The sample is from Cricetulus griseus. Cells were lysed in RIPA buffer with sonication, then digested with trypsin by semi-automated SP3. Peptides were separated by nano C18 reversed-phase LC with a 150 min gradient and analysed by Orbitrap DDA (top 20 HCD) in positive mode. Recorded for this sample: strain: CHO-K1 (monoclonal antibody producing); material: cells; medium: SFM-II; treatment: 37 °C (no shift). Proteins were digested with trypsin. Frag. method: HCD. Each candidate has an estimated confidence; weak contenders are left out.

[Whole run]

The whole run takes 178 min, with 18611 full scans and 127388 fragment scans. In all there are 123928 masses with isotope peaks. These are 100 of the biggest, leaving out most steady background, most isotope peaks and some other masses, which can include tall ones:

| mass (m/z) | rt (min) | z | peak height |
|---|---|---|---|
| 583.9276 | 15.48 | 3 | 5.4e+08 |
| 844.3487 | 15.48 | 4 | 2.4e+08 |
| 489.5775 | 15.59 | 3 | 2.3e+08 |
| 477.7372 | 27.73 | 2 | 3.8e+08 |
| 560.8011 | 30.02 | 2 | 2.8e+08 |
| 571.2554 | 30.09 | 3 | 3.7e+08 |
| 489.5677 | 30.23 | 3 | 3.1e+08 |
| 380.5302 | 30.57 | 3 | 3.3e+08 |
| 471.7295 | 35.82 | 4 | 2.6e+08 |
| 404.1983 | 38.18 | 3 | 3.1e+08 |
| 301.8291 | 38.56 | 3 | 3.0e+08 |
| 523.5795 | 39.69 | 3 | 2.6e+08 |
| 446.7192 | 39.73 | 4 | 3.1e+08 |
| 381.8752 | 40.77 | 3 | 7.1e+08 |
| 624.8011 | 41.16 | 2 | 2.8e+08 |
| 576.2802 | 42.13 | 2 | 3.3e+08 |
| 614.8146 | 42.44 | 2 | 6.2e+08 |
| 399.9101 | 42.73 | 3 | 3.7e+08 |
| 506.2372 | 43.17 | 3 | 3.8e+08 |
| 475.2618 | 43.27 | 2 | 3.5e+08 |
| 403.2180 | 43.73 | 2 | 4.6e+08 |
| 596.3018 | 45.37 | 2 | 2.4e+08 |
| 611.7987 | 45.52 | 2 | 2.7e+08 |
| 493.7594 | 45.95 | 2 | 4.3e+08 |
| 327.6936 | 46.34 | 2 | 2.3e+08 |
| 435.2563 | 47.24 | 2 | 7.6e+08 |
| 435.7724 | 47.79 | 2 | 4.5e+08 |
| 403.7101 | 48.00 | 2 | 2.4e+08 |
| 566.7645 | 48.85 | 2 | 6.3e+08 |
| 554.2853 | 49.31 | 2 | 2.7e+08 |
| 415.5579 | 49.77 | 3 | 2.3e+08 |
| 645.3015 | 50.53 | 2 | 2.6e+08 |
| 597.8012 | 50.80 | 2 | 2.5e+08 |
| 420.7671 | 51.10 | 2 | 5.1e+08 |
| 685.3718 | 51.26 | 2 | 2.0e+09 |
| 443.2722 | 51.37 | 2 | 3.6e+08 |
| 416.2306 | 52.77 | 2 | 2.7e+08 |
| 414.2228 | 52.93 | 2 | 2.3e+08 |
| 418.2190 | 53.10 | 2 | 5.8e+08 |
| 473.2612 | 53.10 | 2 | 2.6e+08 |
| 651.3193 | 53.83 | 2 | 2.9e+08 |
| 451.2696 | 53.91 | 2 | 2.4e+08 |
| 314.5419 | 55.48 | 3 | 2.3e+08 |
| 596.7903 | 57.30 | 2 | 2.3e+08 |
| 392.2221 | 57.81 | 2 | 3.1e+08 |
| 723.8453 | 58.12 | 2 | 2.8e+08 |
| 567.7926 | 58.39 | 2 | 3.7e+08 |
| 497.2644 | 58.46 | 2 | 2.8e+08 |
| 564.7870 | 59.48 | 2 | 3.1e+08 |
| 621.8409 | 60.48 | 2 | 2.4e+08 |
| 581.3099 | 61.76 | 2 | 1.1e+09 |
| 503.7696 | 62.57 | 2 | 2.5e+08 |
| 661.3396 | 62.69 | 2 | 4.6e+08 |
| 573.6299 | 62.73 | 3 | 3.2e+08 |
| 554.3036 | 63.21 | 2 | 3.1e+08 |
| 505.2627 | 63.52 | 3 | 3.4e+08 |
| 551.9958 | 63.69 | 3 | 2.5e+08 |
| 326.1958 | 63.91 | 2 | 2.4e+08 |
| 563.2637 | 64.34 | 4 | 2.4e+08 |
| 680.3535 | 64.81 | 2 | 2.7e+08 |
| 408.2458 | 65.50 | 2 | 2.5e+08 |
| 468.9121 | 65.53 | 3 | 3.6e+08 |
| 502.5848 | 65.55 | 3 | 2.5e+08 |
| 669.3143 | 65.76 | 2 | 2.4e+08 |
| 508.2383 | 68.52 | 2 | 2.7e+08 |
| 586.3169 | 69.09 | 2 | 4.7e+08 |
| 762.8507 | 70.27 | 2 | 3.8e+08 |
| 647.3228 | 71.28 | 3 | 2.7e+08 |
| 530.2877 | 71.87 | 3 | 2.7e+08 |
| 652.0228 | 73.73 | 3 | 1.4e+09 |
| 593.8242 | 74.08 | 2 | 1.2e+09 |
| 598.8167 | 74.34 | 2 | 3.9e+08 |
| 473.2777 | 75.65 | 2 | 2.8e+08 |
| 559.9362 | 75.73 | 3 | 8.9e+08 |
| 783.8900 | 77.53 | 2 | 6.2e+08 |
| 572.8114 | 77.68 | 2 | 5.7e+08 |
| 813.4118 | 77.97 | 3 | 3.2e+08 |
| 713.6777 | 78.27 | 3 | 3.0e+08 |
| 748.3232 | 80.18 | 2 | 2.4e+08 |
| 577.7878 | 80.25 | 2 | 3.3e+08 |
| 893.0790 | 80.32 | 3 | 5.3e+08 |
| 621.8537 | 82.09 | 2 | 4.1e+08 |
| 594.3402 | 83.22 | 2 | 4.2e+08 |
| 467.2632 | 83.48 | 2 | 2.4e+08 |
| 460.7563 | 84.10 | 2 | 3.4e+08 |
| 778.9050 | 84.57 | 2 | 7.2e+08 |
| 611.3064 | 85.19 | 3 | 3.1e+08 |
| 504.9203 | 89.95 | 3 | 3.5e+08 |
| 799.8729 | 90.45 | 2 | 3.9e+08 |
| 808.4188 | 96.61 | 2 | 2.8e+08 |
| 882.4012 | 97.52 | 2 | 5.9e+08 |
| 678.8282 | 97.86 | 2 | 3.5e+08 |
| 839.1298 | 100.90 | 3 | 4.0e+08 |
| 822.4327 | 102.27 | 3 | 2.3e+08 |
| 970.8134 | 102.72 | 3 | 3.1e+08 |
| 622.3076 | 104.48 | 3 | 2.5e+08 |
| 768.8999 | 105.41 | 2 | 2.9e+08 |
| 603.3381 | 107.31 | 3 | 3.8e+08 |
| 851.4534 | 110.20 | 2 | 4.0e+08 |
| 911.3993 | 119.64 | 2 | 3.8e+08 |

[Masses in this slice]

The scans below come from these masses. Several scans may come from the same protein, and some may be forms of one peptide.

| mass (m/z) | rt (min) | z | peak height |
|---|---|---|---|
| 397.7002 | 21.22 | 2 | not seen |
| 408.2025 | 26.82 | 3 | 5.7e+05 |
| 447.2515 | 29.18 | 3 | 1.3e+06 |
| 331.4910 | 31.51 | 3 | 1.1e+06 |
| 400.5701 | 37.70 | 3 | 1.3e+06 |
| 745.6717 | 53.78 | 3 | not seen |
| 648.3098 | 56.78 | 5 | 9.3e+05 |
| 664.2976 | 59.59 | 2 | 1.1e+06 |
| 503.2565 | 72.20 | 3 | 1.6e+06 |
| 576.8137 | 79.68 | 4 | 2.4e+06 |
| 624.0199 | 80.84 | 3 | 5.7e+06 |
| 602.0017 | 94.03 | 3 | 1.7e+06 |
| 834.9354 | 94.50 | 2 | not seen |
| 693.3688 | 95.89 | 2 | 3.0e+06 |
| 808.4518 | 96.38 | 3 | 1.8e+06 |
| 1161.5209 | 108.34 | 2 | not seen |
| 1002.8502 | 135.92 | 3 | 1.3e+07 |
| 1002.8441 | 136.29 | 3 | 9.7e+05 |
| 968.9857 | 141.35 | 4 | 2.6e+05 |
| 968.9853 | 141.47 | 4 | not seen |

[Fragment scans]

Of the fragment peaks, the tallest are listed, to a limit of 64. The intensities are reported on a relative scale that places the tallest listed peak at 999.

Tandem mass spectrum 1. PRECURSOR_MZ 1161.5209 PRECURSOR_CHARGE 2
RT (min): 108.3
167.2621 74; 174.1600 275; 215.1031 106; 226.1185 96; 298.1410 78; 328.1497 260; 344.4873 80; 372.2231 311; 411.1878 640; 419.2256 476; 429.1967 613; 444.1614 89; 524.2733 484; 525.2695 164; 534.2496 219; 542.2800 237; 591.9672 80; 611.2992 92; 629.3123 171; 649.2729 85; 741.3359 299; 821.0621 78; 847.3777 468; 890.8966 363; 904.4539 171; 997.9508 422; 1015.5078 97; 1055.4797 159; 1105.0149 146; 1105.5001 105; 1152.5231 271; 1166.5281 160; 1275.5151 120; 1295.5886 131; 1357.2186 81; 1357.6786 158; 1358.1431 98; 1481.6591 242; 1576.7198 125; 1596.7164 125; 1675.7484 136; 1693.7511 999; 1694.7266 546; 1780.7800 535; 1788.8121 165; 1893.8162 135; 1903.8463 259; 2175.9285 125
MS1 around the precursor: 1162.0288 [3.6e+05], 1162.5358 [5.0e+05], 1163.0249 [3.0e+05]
Assignments: y4 419.2256 | y5 534.2496 | y6 649.2729 | y8 904.4539 | y10 1166.5281 | y11 1295.5886 | y12 1481.6591 | y12 2+ 741.3359 | y13 1596.7164 | y14 1693.7511 | y14 2+ 847.3777 | y15 1780.7800 | y15 2+ 890.8966 | y17 2+ 997.9508 | y18 2+ 1055.4797 | y19 2+ 1105.0149 | b3 328.1497 | b4 429.1967 | b5 542.2800 | b6 629.3123 | b15 1788.8121 | b16 1903.8463 | b19 2175.9285 | y14-H2O 1675.7484 | b4-H2O 411.1878 | b5-H2O 524.2733 | b6-H2O 611.2992 | precursor-H2O 2+ 1152.5231 | int VD 215.1031
Sequence: [+42.0106]-AVDTLSPDWEFDRVDDGSQK [very high]

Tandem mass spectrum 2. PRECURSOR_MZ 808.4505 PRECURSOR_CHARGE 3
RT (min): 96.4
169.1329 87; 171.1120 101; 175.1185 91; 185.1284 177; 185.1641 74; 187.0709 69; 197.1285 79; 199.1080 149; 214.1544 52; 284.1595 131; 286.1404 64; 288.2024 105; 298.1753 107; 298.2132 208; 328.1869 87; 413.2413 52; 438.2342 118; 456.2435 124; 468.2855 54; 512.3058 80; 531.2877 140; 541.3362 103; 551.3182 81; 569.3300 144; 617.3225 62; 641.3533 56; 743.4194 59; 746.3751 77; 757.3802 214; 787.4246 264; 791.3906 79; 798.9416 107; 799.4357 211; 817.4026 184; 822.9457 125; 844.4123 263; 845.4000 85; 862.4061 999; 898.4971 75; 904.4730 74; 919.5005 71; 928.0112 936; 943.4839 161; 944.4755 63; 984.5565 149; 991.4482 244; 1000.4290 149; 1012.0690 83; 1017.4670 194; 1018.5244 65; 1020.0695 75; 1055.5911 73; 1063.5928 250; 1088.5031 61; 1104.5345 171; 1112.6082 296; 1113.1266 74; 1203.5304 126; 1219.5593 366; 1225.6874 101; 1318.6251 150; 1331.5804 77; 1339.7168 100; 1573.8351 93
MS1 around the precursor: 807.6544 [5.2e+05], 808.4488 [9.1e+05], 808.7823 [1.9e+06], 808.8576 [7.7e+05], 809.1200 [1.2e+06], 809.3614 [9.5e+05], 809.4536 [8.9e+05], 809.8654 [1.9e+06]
Assignments: y1 175.1185 | y11 1055.5911 | y12 1112.6082 | y13 1225.6874 | y16 1573.8351 | y16 2+ 787.4246 | y17 2+ 822.9457 | y19 2+ 928.0112 | y20 2+ 984.5565 | y21 2+ 1020.0695 | y22 2+ 1063.5928 | y23 2+ 1113.1266 | b2 199.1080 | b3 298.1753 | b5 456.2435 | b6 569.3300 | y19-NH3 2+ 919.5005 | b5-H2O 438.2342 | b6-H2O 551.3182 | a2 171.1120 | a6 541.3362 | int PVS 284.1595
Sequence: TPVSALPLAPNHLGGGPIVLGAESR [high]
Probably mixed in: AILVDLEPGTMDSVR, charge 2, m/z 808.42; its peaks: b2 185.1284 | b3 298.2132 | b5 512.3058 | y8 862.4061 | y9 991.4482 | y10 1104.5345 | y11 1219.5593 | y12 1318.6251

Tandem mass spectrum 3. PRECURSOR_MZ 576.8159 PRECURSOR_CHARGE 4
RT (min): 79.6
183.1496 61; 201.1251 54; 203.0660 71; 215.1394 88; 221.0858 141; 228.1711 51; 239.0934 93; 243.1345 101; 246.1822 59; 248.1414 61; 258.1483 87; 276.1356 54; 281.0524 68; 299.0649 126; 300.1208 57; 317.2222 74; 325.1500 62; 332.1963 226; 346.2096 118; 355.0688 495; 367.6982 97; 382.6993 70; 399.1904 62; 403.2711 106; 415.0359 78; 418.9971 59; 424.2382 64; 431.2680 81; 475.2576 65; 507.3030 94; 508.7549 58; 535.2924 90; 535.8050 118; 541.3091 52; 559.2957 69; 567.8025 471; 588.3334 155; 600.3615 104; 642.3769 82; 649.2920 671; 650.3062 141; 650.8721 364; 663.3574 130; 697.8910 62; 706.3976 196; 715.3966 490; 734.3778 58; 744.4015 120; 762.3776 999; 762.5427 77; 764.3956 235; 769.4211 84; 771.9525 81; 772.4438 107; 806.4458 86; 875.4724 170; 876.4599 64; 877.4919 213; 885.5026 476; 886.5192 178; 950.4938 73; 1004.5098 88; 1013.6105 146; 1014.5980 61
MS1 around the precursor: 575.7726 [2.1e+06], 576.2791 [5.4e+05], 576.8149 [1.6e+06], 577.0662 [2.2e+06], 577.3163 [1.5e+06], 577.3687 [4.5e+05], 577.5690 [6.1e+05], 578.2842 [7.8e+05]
Assignments: y3 346.2096 | y4 475.2576 | y5 588.3334 | y8 885.5026 | y9 1013.6105 | y9 2+ 507.3030 | y11 2+ 600.3615 | y12 2+ 650.8721 | y13 2+ 715.3966 | y14 2+ 771.9525 | b5 649.2920 | b5 2+ 325.1500 | b6 762.3776 | b7 875.4724 | b8 1004.5098 | b14 3+ 535.2924 | y2-NH3 258.1483 | y13-H2O 2+ 706.3976 | y16-NH3 2+ 877.4919 | int SI 201.1251 | int IE-CO 215.1394 | int VK 228.1711 | int IE 243.1345
Sequence: YDRVDIIETSVKPSILEAQK [very high]

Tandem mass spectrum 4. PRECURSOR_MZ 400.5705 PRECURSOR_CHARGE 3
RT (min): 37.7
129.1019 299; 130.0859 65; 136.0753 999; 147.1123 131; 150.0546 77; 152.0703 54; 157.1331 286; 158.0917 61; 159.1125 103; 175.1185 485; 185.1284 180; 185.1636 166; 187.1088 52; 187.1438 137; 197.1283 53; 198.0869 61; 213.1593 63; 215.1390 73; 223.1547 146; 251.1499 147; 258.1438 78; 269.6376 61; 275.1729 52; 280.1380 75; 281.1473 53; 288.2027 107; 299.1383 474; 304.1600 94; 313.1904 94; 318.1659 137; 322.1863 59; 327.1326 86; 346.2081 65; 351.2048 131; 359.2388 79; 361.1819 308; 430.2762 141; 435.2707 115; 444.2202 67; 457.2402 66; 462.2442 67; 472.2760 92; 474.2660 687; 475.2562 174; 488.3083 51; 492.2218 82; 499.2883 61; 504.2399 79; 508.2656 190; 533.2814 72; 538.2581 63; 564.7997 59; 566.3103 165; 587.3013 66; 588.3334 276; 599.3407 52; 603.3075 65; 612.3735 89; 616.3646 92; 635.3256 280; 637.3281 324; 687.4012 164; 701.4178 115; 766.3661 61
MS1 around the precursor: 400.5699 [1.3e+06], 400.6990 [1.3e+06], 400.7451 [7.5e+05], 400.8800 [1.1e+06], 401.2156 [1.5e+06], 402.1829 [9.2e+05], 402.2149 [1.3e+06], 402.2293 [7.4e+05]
Relative to scan 3, this peptide measures about 1104.54 Da lighter. Shared peaks include that scan's y3, y4 and y5.
Assignments: y1 147.1123 | y2 275.1729 | y3 346.2081 | y4 475.2562 | y5 588.3334 | y6 701.4178 | b2 187.1088 | b5 499.2883 | b6 612.3735 | y1-H2O 129.1019 | y1-NH3 130.0859 | y2-NH3 258.1438 | y4-H2O 457.2402 | a2 159.1125
Sequence: SVKPSILEAQK [high]

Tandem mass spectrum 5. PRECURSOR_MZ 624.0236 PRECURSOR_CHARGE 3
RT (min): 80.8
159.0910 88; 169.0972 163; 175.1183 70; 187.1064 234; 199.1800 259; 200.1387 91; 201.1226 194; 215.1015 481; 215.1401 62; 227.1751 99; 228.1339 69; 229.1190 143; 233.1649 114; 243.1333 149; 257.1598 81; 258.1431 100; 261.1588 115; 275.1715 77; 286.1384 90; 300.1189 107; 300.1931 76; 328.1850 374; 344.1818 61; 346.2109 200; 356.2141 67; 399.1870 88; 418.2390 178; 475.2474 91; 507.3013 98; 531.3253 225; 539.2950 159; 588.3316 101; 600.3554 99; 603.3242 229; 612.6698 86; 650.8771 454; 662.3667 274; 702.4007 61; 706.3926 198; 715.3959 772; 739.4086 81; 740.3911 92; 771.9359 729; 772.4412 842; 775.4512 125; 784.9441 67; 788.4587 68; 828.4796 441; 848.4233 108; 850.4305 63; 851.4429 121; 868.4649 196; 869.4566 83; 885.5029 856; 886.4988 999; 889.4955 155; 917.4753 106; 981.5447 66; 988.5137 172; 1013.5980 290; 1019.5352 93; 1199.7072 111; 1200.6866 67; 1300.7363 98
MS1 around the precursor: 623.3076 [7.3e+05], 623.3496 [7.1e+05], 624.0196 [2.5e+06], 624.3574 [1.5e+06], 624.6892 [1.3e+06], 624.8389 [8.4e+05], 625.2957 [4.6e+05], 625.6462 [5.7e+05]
Relative to scan 3, the neutral mass is about 434.19 Da lighter. Shared peaks include that scan's y5, y8, y9, y9 2+, y11 2+, y12 2+, y13 2+ and y14 2+. Moved by the same mass: that scan's b5 to 215.1015 (b2 here), b6 to 328.1850 (b3 here).
Assignments: y2 275.1715 | y3 346.2109 | y4 475.2474 | y5 588.3316 | y7 788.4587 | y8 885.5029 | y9 1013.5980 | y9 2+ 507.3013 | y11 1199.7072 | y11 2+ 600.3554 | y12 1300.7363 | y12 2+ 650.8771 | y13 2+ 715.3959 | y14 2+ 771.9359 | y15 2+ 828.4796 | b2 215.1015 | b3 328.1850 | y2-H2O 257.1598 | y2-NH3 258.1431 | y8-NH3 868.4649 | y13-H2O 2+ 706.3926 | b7-H2O 740.3911 | a2 187.1064 | a3 300.1931 | int II-CO 199.1800 | int SI 201.1226 | int IE-CO 215.1401 | int II 227.1751 | int DI 229.1190 | int IE 243.1333 | int IET 344.1818 | int IIE 356.2141 | y14 2+ M+1 772.4412
Sequence: VDIIETSVKPSILEAQK [very high]

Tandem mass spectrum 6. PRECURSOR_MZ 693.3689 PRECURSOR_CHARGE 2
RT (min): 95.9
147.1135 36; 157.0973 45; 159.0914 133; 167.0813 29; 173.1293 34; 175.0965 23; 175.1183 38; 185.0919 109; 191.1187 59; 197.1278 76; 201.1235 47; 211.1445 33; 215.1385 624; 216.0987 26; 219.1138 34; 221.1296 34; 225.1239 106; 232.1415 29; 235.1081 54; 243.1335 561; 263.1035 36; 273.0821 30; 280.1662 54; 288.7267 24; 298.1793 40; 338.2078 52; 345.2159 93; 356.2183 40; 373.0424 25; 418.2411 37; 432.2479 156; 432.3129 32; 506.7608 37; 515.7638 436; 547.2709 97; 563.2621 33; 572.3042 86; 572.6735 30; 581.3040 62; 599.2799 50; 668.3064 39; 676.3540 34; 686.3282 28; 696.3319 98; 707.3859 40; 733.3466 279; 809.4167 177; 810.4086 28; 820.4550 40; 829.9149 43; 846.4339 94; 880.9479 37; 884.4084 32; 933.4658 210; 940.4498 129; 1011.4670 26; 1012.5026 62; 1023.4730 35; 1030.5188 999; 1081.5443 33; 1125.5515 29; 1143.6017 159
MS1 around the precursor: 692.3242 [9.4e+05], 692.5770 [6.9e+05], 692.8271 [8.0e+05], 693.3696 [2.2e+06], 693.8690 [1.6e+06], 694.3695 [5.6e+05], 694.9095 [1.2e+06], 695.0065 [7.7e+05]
Assignments: y1 147.1135 | y3 345.2159 | y4 432.2479 | y5 547.2709 | y6 733.3466 | y7 846.4339 | y8 933.4658 | y9 1030.5188 | y9 2+ 515.7638 | y10 1143.6017 | y10 2+ 572.3042 | b2 243.1335 | b3 356.2183 | y9-H2O 1012.5026 | y9-H2O 2+ 506.7608 | b2-H2O 225.1239 | b3-H2O 338.2078 | a2 215.1385 | int PS-CO 157.0973 | int PS-H2O 167.0813 | int SI-CO 173.1293 | int PS 185.0919 | int SI 201.1235 | int LP 211.1445 | int PSIWD 599.2799 | W immonium 159.0914
Sequence: EILPSIWDSPTK [very high]

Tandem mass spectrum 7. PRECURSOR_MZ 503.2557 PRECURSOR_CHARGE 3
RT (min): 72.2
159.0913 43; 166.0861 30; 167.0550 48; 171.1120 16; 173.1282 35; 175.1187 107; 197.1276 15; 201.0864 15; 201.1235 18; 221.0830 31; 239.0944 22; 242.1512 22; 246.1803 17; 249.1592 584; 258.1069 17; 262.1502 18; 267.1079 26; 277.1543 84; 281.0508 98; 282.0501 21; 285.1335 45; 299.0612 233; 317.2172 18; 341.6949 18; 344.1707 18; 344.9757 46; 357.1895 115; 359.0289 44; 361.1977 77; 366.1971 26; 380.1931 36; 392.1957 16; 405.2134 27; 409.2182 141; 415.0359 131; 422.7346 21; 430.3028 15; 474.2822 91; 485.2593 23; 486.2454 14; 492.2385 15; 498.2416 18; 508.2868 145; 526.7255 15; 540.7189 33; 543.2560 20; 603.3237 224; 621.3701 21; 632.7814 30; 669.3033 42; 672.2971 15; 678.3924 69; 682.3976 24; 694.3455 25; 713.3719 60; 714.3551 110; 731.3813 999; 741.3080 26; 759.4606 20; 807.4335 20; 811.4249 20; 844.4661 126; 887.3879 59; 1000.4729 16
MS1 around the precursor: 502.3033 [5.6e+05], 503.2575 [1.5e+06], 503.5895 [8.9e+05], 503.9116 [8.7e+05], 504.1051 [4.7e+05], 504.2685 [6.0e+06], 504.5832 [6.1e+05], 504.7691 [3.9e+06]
Assignments: y1 175.1187 | y2 262.1502 | y3 409.2182 | y4 508.2868 | y5 621.3701 | y6 678.3924 | b2 267.1079 | b3 380.1931 | b4 543.2560 | b5 672.2971 | b8 887.3879 | b9 1000.4729 | y3-NH3 392.1957
Sequence: EHLYESAGLVFSR [very high]

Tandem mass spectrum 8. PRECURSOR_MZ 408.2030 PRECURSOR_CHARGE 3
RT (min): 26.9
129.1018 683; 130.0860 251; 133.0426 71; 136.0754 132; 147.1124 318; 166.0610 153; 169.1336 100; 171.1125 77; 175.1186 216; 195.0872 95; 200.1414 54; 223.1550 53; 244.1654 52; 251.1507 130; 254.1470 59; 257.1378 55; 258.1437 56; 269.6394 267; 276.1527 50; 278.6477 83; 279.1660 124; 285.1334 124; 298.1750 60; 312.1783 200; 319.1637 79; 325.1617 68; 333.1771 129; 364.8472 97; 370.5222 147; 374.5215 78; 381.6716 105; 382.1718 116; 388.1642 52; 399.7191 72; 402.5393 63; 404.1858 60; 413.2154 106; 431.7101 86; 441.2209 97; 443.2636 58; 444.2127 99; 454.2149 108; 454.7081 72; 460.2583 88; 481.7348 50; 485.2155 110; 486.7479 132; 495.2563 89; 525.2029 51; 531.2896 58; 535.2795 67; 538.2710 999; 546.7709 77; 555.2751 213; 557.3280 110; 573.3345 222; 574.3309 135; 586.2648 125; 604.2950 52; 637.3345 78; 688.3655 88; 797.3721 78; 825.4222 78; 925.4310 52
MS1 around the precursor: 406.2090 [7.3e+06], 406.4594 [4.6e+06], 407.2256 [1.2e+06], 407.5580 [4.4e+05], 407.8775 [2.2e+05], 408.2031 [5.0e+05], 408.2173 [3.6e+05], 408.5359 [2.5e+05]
Assignments: y1 175.1186 | y2 312.1783 | y3 441.2209 | y4 538.2710 | y4 2+ 269.6394 | y5 637.3345 | y6 797.3721 | y7 925.4310 | y9 3+ 374.5215 | b3 298.1750 | b5 586.2648 | y7-H2O 2+ 454.2149 | y7-NH3 2+ 454.7081 | a2 171.1125 | int VQC[+57.0215] 388.1642 | int PVQC[+57.0215] 485.2155 | C(cam) immonium 133.0426
Sequence: TPVQC[+57.0215]VPEHR [very high]

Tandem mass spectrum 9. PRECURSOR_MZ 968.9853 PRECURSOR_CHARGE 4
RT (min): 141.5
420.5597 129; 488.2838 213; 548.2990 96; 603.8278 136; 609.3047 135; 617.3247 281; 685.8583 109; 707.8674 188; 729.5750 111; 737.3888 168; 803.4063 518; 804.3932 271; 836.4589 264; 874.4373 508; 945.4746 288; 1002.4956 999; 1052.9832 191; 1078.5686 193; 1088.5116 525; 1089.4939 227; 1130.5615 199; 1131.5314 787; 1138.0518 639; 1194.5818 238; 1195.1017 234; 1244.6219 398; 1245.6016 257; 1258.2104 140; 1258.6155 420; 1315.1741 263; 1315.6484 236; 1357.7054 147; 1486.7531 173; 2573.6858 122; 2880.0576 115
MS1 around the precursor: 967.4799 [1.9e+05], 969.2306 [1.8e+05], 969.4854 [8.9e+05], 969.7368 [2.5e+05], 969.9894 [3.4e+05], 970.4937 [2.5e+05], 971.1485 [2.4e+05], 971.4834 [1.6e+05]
Assignments: y4 488.2838 | y5 617.3247 | y6 803.4063 | y7 874.4373 | y8 945.4746 | y9 1002.4956 | y10 1131.5314 | y11 1244.6219 | y12 1357.7054 | b7 737.3888 | b8 836.4589 | b10 1078.5686 | b11 2+ 603.8278 | b18 2+ 1052.9832 | b19 2+ 1088.5116 | b20 2+ 1138.0518 | b21 2+ 1194.5818 | b22 2+ 1258.6155 | b23 2+ 1315.1741
Sequence: KHSEAAIVLEQYAQDYEEAVLQLLEGAAWEEALR [very high]

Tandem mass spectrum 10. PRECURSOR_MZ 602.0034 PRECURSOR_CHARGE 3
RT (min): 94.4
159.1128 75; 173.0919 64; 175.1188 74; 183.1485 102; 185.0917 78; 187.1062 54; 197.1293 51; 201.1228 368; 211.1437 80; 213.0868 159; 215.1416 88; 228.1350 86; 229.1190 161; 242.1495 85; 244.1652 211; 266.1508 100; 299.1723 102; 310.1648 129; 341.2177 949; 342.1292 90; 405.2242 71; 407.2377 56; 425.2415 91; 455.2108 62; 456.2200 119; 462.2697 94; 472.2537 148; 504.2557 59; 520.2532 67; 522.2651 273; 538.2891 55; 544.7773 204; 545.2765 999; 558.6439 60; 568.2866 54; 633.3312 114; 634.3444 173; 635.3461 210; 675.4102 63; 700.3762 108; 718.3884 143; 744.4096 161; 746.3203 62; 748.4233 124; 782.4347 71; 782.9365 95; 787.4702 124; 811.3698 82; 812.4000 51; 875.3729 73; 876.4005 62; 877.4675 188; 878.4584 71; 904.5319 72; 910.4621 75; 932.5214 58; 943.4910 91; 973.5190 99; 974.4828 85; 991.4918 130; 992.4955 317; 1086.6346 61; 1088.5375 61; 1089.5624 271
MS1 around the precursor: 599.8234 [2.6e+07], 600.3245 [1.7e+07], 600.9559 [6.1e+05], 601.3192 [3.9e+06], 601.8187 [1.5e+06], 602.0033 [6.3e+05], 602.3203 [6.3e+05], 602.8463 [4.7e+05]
Assignments: y2 244.1652 | y3 341.2177 | y7 787.4702 | b5 522.2651 | b7 718.3884 | b5-H2O 504.2557 | b7-H2O 700.3762 | int AGI 242.1495 | int PPA 266.1508 | int PVLD 425.2415 | int PPAPV 462.2697
Sequence: QQPPAPVLDAGIYIPPK [high]

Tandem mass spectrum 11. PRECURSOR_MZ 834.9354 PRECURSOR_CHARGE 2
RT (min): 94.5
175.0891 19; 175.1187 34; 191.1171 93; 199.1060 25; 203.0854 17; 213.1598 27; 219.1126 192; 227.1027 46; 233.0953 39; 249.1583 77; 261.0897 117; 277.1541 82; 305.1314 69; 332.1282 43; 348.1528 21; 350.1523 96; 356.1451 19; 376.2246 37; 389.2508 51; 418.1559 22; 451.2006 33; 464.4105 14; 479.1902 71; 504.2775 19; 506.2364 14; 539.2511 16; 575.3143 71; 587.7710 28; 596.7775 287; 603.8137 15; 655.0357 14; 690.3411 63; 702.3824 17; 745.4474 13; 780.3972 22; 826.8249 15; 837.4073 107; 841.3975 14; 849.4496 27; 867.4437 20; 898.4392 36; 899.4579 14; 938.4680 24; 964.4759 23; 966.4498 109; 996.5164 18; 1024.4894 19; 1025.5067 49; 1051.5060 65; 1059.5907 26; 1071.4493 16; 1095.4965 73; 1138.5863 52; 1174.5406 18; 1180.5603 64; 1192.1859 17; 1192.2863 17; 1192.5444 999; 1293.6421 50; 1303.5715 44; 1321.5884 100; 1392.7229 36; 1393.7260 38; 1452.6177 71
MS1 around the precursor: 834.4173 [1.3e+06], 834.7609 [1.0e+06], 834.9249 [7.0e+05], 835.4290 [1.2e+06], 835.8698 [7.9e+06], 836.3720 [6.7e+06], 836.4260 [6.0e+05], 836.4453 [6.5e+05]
Assignments: y1 175.1187 | y6 702.3824 | y7 849.4496 | y8 964.4759 | y9 1051.5060 | y10 1180.5603 | y11 1293.6421 | y12 1392.7229 | b2 277.1541 | b3 376.2246 | a2 249.1583 | y12 M+1 1393.7260
Sequence: YIVLESDFTNNVVR [high]
Probably mixed in: FAMEPEEFDADTLR, charge 2, m/z 835.87; its peaks: b2 219.1126 | b3 350.1523 | y3 389.2508 | y4 504.2775 | y5 575.3143 | y6 690.3411 | y7 837.4073 | y8 966.4498 | y9 1095.4965 | y10 1192.5444 | y11 1321.5884

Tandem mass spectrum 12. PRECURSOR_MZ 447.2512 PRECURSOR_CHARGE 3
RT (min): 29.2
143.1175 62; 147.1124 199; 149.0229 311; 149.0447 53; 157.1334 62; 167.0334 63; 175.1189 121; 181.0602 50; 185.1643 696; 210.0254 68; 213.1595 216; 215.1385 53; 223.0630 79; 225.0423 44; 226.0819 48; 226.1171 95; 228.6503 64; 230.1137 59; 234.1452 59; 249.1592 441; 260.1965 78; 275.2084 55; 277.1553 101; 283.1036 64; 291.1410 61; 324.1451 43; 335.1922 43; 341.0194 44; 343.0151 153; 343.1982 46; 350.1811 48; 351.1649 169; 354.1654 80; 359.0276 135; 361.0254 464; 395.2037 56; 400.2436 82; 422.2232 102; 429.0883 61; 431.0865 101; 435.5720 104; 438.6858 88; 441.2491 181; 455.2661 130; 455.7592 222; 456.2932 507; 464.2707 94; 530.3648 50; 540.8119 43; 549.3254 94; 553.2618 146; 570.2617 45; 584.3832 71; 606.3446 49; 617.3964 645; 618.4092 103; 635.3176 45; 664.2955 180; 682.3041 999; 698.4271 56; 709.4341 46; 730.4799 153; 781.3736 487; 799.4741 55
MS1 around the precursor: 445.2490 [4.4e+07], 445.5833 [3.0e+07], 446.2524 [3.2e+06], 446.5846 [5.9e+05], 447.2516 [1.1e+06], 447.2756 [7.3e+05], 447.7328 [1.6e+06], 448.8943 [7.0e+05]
Assignments: y1 175.1189 | y4 456.2932 | y4 2+ 228.6503 | y5 584.3832 | y6 698.4271 | y7 799.4741 | y7 2+ 400.2436 | y8 2+ 464.2707 | y10 2+ 549.3254 | y11 2+ 606.3446 | y8-H2O 2+ 455.2661 | y8-NH3 2+ 455.7592 | y10-NH3 2+ 540.8119 | b2-NH3 226.0819 | b3-NH3 283.1036 | b4-H2O 395.2037 | precursor-H2O 3+ 441.2491 | int IQT 343.1982
Sequence: QNGIQTNKPALR [very high]
Probably mixed in: IVEMSTSK, charge 2, m/z 447.73; its peaks: y1 147.1124 | b2 213.1595 | y2 234.1452 | y3 335.1922 | y4 422.2232 | y5 553.2618 | y6 682.3041 | y7 781.3736

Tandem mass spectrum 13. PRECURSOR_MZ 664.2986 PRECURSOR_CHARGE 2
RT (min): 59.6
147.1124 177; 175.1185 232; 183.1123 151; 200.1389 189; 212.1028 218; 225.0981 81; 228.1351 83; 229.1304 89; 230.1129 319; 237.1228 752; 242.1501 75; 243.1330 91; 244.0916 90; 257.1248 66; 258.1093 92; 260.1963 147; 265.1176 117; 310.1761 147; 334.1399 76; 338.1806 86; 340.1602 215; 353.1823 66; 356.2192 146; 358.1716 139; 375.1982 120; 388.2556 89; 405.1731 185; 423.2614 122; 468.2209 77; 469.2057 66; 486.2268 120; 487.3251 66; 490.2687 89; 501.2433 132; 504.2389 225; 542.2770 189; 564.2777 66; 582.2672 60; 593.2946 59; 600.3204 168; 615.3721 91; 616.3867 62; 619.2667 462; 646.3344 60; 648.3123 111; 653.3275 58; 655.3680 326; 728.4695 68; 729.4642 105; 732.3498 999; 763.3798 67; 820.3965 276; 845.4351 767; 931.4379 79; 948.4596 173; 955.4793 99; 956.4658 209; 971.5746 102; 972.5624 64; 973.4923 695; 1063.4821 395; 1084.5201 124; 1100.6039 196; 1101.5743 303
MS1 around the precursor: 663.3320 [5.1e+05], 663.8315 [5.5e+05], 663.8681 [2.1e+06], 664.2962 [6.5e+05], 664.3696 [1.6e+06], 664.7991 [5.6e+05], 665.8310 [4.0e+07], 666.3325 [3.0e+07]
Assignments: y1 175.1185 | y2 338.1806 | y3 501.2433 | y4 600.3204 | y5 763.3798 | y6 820.3965 | y7 948.4596 | y8 1063.4821 | b2 265.1176 | y7-NH3 931.4379 | a2 237.1228
Sequence: TYDQGYVYYR [very high]

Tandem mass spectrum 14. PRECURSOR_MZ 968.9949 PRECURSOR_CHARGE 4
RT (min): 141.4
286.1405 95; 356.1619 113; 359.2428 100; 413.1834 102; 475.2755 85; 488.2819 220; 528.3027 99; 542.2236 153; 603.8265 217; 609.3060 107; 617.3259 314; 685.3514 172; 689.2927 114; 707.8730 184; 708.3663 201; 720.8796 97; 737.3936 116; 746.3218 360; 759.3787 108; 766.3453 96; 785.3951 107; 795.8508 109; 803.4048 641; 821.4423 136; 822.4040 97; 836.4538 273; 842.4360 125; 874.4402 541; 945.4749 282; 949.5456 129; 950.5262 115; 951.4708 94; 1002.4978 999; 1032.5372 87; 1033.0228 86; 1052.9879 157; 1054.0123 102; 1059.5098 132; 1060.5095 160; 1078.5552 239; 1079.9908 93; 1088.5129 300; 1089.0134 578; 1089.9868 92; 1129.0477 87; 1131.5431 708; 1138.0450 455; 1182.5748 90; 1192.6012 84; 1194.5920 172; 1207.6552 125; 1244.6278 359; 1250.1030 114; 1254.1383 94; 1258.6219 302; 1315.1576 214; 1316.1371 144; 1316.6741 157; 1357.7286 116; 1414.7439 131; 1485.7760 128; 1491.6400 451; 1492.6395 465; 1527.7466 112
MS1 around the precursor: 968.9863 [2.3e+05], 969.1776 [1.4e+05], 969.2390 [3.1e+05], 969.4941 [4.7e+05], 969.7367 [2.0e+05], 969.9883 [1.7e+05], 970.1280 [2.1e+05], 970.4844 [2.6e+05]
The same precursor as scan 9 and at about the same time. The peaks in common include that scan's y4, y5, y6, y7, y8, y9, y10 and y11.
Assignments: y3 359.2428 | y4 488.2819 | y5 617.3259 | y6 803.4048 | y7 874.4402 | y8 945.4749 | y9 1002.4978 | y10 1131.5431 | y11 1244.6278 | y13 1485.7760 | b7 737.3936 | b8 836.4538 | b9 949.5456 | b9 2+ 475.2755 | b11 2+ 603.8265 | b12 2+ 685.3514 | b13 2+ 720.8796 | b18 2+ 1052.9879 | b19 2+ 1088.5129 | b20 2+ 1138.0450 | b21 2+ 1194.5920 | b22 2+ 1258.6219 | b23 2+ 1315.1576 | y6-H2O 785.3951 | b19-NH3 2+ 1079.9908 | b20-H2O 2+ 1129.0477 | b22-NH3 2+ 1250.1030 | b19 2+ M+1 1089.0134
Sequence: KHSEAAIVLEQYAQDYEEAVLQLLEGAAWEEALR [high]

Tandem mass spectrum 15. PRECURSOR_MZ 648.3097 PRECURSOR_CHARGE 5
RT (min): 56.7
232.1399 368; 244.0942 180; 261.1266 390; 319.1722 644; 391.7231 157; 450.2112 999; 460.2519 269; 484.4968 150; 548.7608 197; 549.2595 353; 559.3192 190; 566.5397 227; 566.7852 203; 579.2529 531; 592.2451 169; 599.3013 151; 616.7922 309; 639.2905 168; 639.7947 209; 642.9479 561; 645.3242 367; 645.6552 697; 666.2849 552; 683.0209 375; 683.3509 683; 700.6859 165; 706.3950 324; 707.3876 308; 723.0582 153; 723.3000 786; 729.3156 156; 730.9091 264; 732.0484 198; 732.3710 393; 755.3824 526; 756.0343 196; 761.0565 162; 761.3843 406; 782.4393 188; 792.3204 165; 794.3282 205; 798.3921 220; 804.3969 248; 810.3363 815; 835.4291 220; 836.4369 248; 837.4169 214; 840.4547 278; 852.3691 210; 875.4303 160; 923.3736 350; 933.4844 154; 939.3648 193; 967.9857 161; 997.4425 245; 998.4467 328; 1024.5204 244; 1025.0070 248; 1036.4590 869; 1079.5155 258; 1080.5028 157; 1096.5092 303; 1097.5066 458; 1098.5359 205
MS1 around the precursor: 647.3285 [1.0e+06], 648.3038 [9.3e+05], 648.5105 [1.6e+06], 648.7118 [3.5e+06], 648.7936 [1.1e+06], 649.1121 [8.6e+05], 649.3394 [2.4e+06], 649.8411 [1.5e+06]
Assignments: y2 232.1399 | y3 319.1722 | y4 450.2112 | y5 579.2529 | y6 666.2849 | y7 723.3000 | y8 810.3363 | b8 875.4303 | b10 2+ 566.7852 | y8-H2O 792.3204 | b18-NH3 2+ 967.9857 | b19-NH3 2+ 1024.5204
Sequence: QAPQVHVDKEVAHRPGSDLFSESGSEMSGR [high]

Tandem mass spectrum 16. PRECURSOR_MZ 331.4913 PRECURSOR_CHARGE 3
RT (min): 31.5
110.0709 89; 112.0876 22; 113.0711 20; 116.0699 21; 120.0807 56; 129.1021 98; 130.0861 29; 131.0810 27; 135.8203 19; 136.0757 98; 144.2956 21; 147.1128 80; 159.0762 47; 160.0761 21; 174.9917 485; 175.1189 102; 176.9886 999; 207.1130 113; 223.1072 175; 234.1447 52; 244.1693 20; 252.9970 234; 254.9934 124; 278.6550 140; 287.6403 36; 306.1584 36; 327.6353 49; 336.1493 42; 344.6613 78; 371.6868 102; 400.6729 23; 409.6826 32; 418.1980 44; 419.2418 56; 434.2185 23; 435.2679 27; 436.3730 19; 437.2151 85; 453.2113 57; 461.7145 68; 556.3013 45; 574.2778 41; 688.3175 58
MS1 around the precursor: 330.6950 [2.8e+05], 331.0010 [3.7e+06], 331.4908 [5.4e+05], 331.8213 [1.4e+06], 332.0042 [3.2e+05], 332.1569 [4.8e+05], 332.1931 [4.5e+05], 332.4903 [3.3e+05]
Assignments: y1 175.1189 | y2 306.1584 | y3 419.2418 | y4 556.3013 | y4 2+ 278.6550 | y6 2+ 371.6868 | y7 2+ 453.2113 | b7 2+ 409.6826 | b7-H2O 2+ 400.6729 | a2 223.1072 | int GEHL 437.2151 | H immonium 110.0709 | R-NH3 immonium 112.0876 | Y immonium 136.0757
Sequence: SYGEHLMR [very high]

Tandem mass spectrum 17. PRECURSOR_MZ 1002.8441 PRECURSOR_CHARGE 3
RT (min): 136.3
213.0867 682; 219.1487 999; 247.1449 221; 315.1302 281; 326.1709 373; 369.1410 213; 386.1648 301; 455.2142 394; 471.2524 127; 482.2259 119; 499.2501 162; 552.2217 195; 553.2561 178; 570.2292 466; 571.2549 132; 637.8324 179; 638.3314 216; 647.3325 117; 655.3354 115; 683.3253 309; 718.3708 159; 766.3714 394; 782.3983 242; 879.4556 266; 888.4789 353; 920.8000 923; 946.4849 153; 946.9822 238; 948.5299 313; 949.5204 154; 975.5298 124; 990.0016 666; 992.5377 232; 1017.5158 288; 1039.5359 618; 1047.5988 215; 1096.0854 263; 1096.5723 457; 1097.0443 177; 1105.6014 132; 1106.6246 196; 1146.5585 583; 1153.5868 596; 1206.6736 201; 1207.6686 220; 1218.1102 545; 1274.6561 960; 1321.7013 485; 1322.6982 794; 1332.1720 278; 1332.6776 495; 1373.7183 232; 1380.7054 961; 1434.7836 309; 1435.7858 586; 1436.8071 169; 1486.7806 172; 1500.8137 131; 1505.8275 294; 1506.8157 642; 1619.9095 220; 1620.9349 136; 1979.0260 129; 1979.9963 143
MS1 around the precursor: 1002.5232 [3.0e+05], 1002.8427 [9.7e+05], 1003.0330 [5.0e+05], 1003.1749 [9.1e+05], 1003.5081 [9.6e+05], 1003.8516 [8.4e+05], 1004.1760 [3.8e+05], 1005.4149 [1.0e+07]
Assignments: y5 647.3325 | y6 718.3708 | y8 888.4789 | y9 1017.5158 | y10 1146.5585 | y11 1274.6561 | y11 2+ 637.8324 | y12 1373.7183 | y16 2+ 946.4849 | y17 1979.0260 | y17 2+ 990.0016 | y18 2+ 1039.5359 | y19 2+ 1096.0854 | y20 2+ 1153.5868 | y21 2+ 1218.1102 | y23 2+ 1332.1720 | y24 2+ 1380.7054 | y24 3+ 920.8000 | b2 247.1449 | a2 219.1487 | int PDL 326.1709 | int PDLE 455.2142 | int PDLEDI 683.3253 | y11 2+ M+1 638.3314 | y16 2+ M+1 946.9822 | y23 2+ M+1 1332.6776
Sequence: FVPDLEDIVSFEELVKEEGLAEETLR [very high]
Probably mixed in: ANEALAIDTLLISDELFR, charge 2, m/z 1002.53; its peaks: b3 315.1302 | b4 386.1648 | b5 499.2501 | y6 766.3714 | y7 879.4556 | y8 992.5377 | y10 1206.6736 | y11 1321.7013 | y12 1434.7836 | y13 1505.8275

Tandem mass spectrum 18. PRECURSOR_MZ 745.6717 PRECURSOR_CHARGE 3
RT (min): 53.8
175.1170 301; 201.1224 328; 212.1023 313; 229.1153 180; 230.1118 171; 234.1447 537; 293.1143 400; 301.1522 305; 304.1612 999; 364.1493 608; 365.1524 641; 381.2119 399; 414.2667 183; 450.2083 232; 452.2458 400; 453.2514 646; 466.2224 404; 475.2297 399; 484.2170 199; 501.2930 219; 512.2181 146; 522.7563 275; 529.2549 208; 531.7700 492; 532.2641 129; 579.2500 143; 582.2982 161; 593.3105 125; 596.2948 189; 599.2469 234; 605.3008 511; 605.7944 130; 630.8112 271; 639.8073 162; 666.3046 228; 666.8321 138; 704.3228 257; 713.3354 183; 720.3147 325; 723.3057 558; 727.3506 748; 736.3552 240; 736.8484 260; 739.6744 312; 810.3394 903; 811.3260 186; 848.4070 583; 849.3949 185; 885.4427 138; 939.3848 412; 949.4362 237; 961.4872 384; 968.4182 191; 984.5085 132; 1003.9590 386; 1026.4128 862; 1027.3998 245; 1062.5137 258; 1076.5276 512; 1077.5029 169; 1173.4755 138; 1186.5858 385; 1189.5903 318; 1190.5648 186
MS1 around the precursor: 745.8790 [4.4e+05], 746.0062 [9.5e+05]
Relative to scan 15, this peptide measures about 1002.52 Da lighter. Recurring here: that scan's y4, y5, y7 and y8.
Assignments: y1 175.1170 | y4 450.2083 | y5 579.2500 | y7 723.3057 | y8 810.3394 | y9 939.3848 | y10 1026.4128 | y11 1173.4755 | y18 2+ 968.4182 | y19 2+ 1003.9590 | b2 229.1153 | b5 593.3105 | b9 949.4362 | b9 2+ 475.2297 | b10 1062.5137 | b10 2+ 531.7700 | b11 2+ 605.3008 | b13 2+ 713.3354 | b9-H2O 2+ 466.2224 | b10-H2O 2+ 522.7563 | b11-H2O 2+ 596.2948 | b12-H2O 2+ 639.8073 | b13-H2O 2+ 704.3228 | a2 201.1224 | precursor-H2O 3+ 739.6744 | int FSE 364.1493
Sequence: EVAHRPGSDLFSESGSEMSGR [very high]

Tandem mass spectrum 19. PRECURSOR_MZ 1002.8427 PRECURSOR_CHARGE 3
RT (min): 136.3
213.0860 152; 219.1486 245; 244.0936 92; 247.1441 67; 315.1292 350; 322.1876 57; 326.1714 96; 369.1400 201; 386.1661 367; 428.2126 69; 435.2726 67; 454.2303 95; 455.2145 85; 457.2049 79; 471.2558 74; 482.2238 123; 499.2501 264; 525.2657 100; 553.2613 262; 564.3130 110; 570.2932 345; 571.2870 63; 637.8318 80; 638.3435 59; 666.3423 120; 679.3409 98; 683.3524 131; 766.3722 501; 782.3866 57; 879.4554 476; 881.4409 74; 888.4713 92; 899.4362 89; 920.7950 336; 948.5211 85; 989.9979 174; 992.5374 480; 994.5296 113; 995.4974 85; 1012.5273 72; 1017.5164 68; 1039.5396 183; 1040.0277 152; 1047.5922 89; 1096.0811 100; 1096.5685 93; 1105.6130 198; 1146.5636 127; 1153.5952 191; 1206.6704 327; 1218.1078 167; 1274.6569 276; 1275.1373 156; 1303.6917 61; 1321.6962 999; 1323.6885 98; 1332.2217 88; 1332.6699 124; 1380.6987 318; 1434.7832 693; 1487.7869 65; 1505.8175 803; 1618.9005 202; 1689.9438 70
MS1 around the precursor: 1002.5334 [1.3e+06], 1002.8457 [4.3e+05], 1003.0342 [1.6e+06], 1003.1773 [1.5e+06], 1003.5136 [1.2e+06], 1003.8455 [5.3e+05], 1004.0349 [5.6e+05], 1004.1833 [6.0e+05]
Same precursor as scan 17 and at about the same time. The peaks in common include scan 17's y11 2+, y17 2+, y18 2+, y19 2+, y20 2+, y21 2+, y24 2+ and y24 3+.
Assignments: y8 888.4713 | y9 1017.5164 | y10 1146.5636 | y11 1274.6569 | y11 2+ 637.8318 | y17 2+ 989.9979 | y18 2+ 1039.5396 | y19 2+ 1096.0811 | y20 2+ 1153.5952 | y21 2+ 1218.1078 | y24 2+ 1380.6987 | y24 3+ 920.7950 | b2 247.1441 | b17 2+ 995.4974 | b6-H2O 683.3524 | a2 219.1486
Sequence: FVPDLEDIVSFEELVKEEGLAEETLR [high]
Probably mixed in: ANEALAIDTLLISDELFR, charge 2, m/z 1002.53; its peaks: b3 315.1292 | y2 322.1876 | b4 386.1661 | y3 435.2726 | b5 499.2501 | y4 564.3130 | y5 679.3409 | y6 766.3722 | y7 879.4554 | y8 992.5374 | b10 1012.5273 | y10 1206.6704 | y11 1321.6962 | y12 1434.7832 | y13 1505.8175 | y14 1618.9005 | y15 1689.9438

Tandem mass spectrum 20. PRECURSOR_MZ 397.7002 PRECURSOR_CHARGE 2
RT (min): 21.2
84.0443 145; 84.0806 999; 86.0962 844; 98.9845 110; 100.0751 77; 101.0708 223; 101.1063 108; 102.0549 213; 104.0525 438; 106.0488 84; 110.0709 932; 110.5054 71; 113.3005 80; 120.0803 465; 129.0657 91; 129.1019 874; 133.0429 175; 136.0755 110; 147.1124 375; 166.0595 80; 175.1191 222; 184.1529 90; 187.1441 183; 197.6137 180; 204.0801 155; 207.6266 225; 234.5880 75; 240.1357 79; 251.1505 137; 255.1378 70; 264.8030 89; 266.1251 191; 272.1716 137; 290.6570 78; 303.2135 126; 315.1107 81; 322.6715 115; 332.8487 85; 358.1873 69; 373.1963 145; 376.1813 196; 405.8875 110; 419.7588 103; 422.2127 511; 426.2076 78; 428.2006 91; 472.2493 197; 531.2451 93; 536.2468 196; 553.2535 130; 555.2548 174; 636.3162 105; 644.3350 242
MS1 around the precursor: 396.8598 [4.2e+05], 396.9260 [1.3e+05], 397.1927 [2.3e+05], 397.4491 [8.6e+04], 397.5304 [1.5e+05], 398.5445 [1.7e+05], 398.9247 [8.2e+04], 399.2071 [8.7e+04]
Assignments: no ion series assigned
Sequence: unassigned

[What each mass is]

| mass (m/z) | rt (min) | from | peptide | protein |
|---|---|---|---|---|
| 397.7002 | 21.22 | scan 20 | unknown | - |
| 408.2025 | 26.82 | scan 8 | TPVQC[+57.0215]VPEHR | Kif14 |
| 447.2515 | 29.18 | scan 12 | QNGIQTNKPALR | Stx5 |
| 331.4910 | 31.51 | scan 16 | SYGEHLMR | Elp1 |
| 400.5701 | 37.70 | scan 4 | SVKPSILEAQK | Elp1 |
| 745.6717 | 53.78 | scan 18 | EVAHRPGSDLFSESGSEMSGR | Elp1 |
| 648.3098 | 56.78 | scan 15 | QAPQVHVDKEVAHRPGSDLFSESGSEMSGR | Elp1 |
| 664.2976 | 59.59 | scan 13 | TYDQGYVYYR | Loxl1 |
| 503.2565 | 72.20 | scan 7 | EHLYESAGLVFSR | Elp1 |
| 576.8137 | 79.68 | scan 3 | YDRVDIIETSVKPSILEAQK | Elp1 |
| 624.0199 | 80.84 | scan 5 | VDIIETSVKPSILEAQK | Elp1 |
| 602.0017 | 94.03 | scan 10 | QQPPAPVLDAGIYIPPK | Elp1 |
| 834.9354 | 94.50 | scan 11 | YIVLESDFTNNVVR | Loxl1 |
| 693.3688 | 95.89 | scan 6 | EILPSIWDSPTK | Alg5 |
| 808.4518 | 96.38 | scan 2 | TPVSALPLAPNHLGGGPIVLGAESR | Stx5 |
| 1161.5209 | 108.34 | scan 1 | [+42.0106]-AVDTLSPDWEFDRVDDGSQK | Washc4 |
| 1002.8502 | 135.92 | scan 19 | FVPDLEDIVSFEELVKEEGLAEETLR | Washc4 |
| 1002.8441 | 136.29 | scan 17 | FVPDLEDIVSFEELVKEEGLAEETLR | Washc4 |
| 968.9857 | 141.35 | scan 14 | KHSEAAIVLEQYAQDYEEAVLQLLEGAAWEEALR | Elp1 |
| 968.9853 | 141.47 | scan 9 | KHSEAAIVLEQYAQDYEEAVLQLLEGAAWEEALR | Elp1 |

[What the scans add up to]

- Scans 1, 17 and 19: 2 peptides of WASH complex subunit 4 (Washc4, A0A8C2LGZ2). These scans cover residues 2-21 and 944-969 of its 1174 residues.
- Scans 2 and 12: 2 peptides of Syntaxin 5A (Stx5, A0A8C2MPL0). These scans cover residues 75-86 and 214-238 of its 442 residues.
- Scans 3, 4, 5, 7, 9, 10, 14, 15, 16 and 18: 9 peptides of Elongator complex protein 1 (Elp1, G3H9F5). These scans cover residues 991-1011, 1061-1094, 1099-1118, 1147-1176 and 1302-1318 of its 1331 residues.
- Scans 11 and 13: 2 peptides of protein-lysine 6-oxidase (Loxl1, A0A8C2MFG0). These scans cover residues 198-207 and 573-586 of its 606 residues.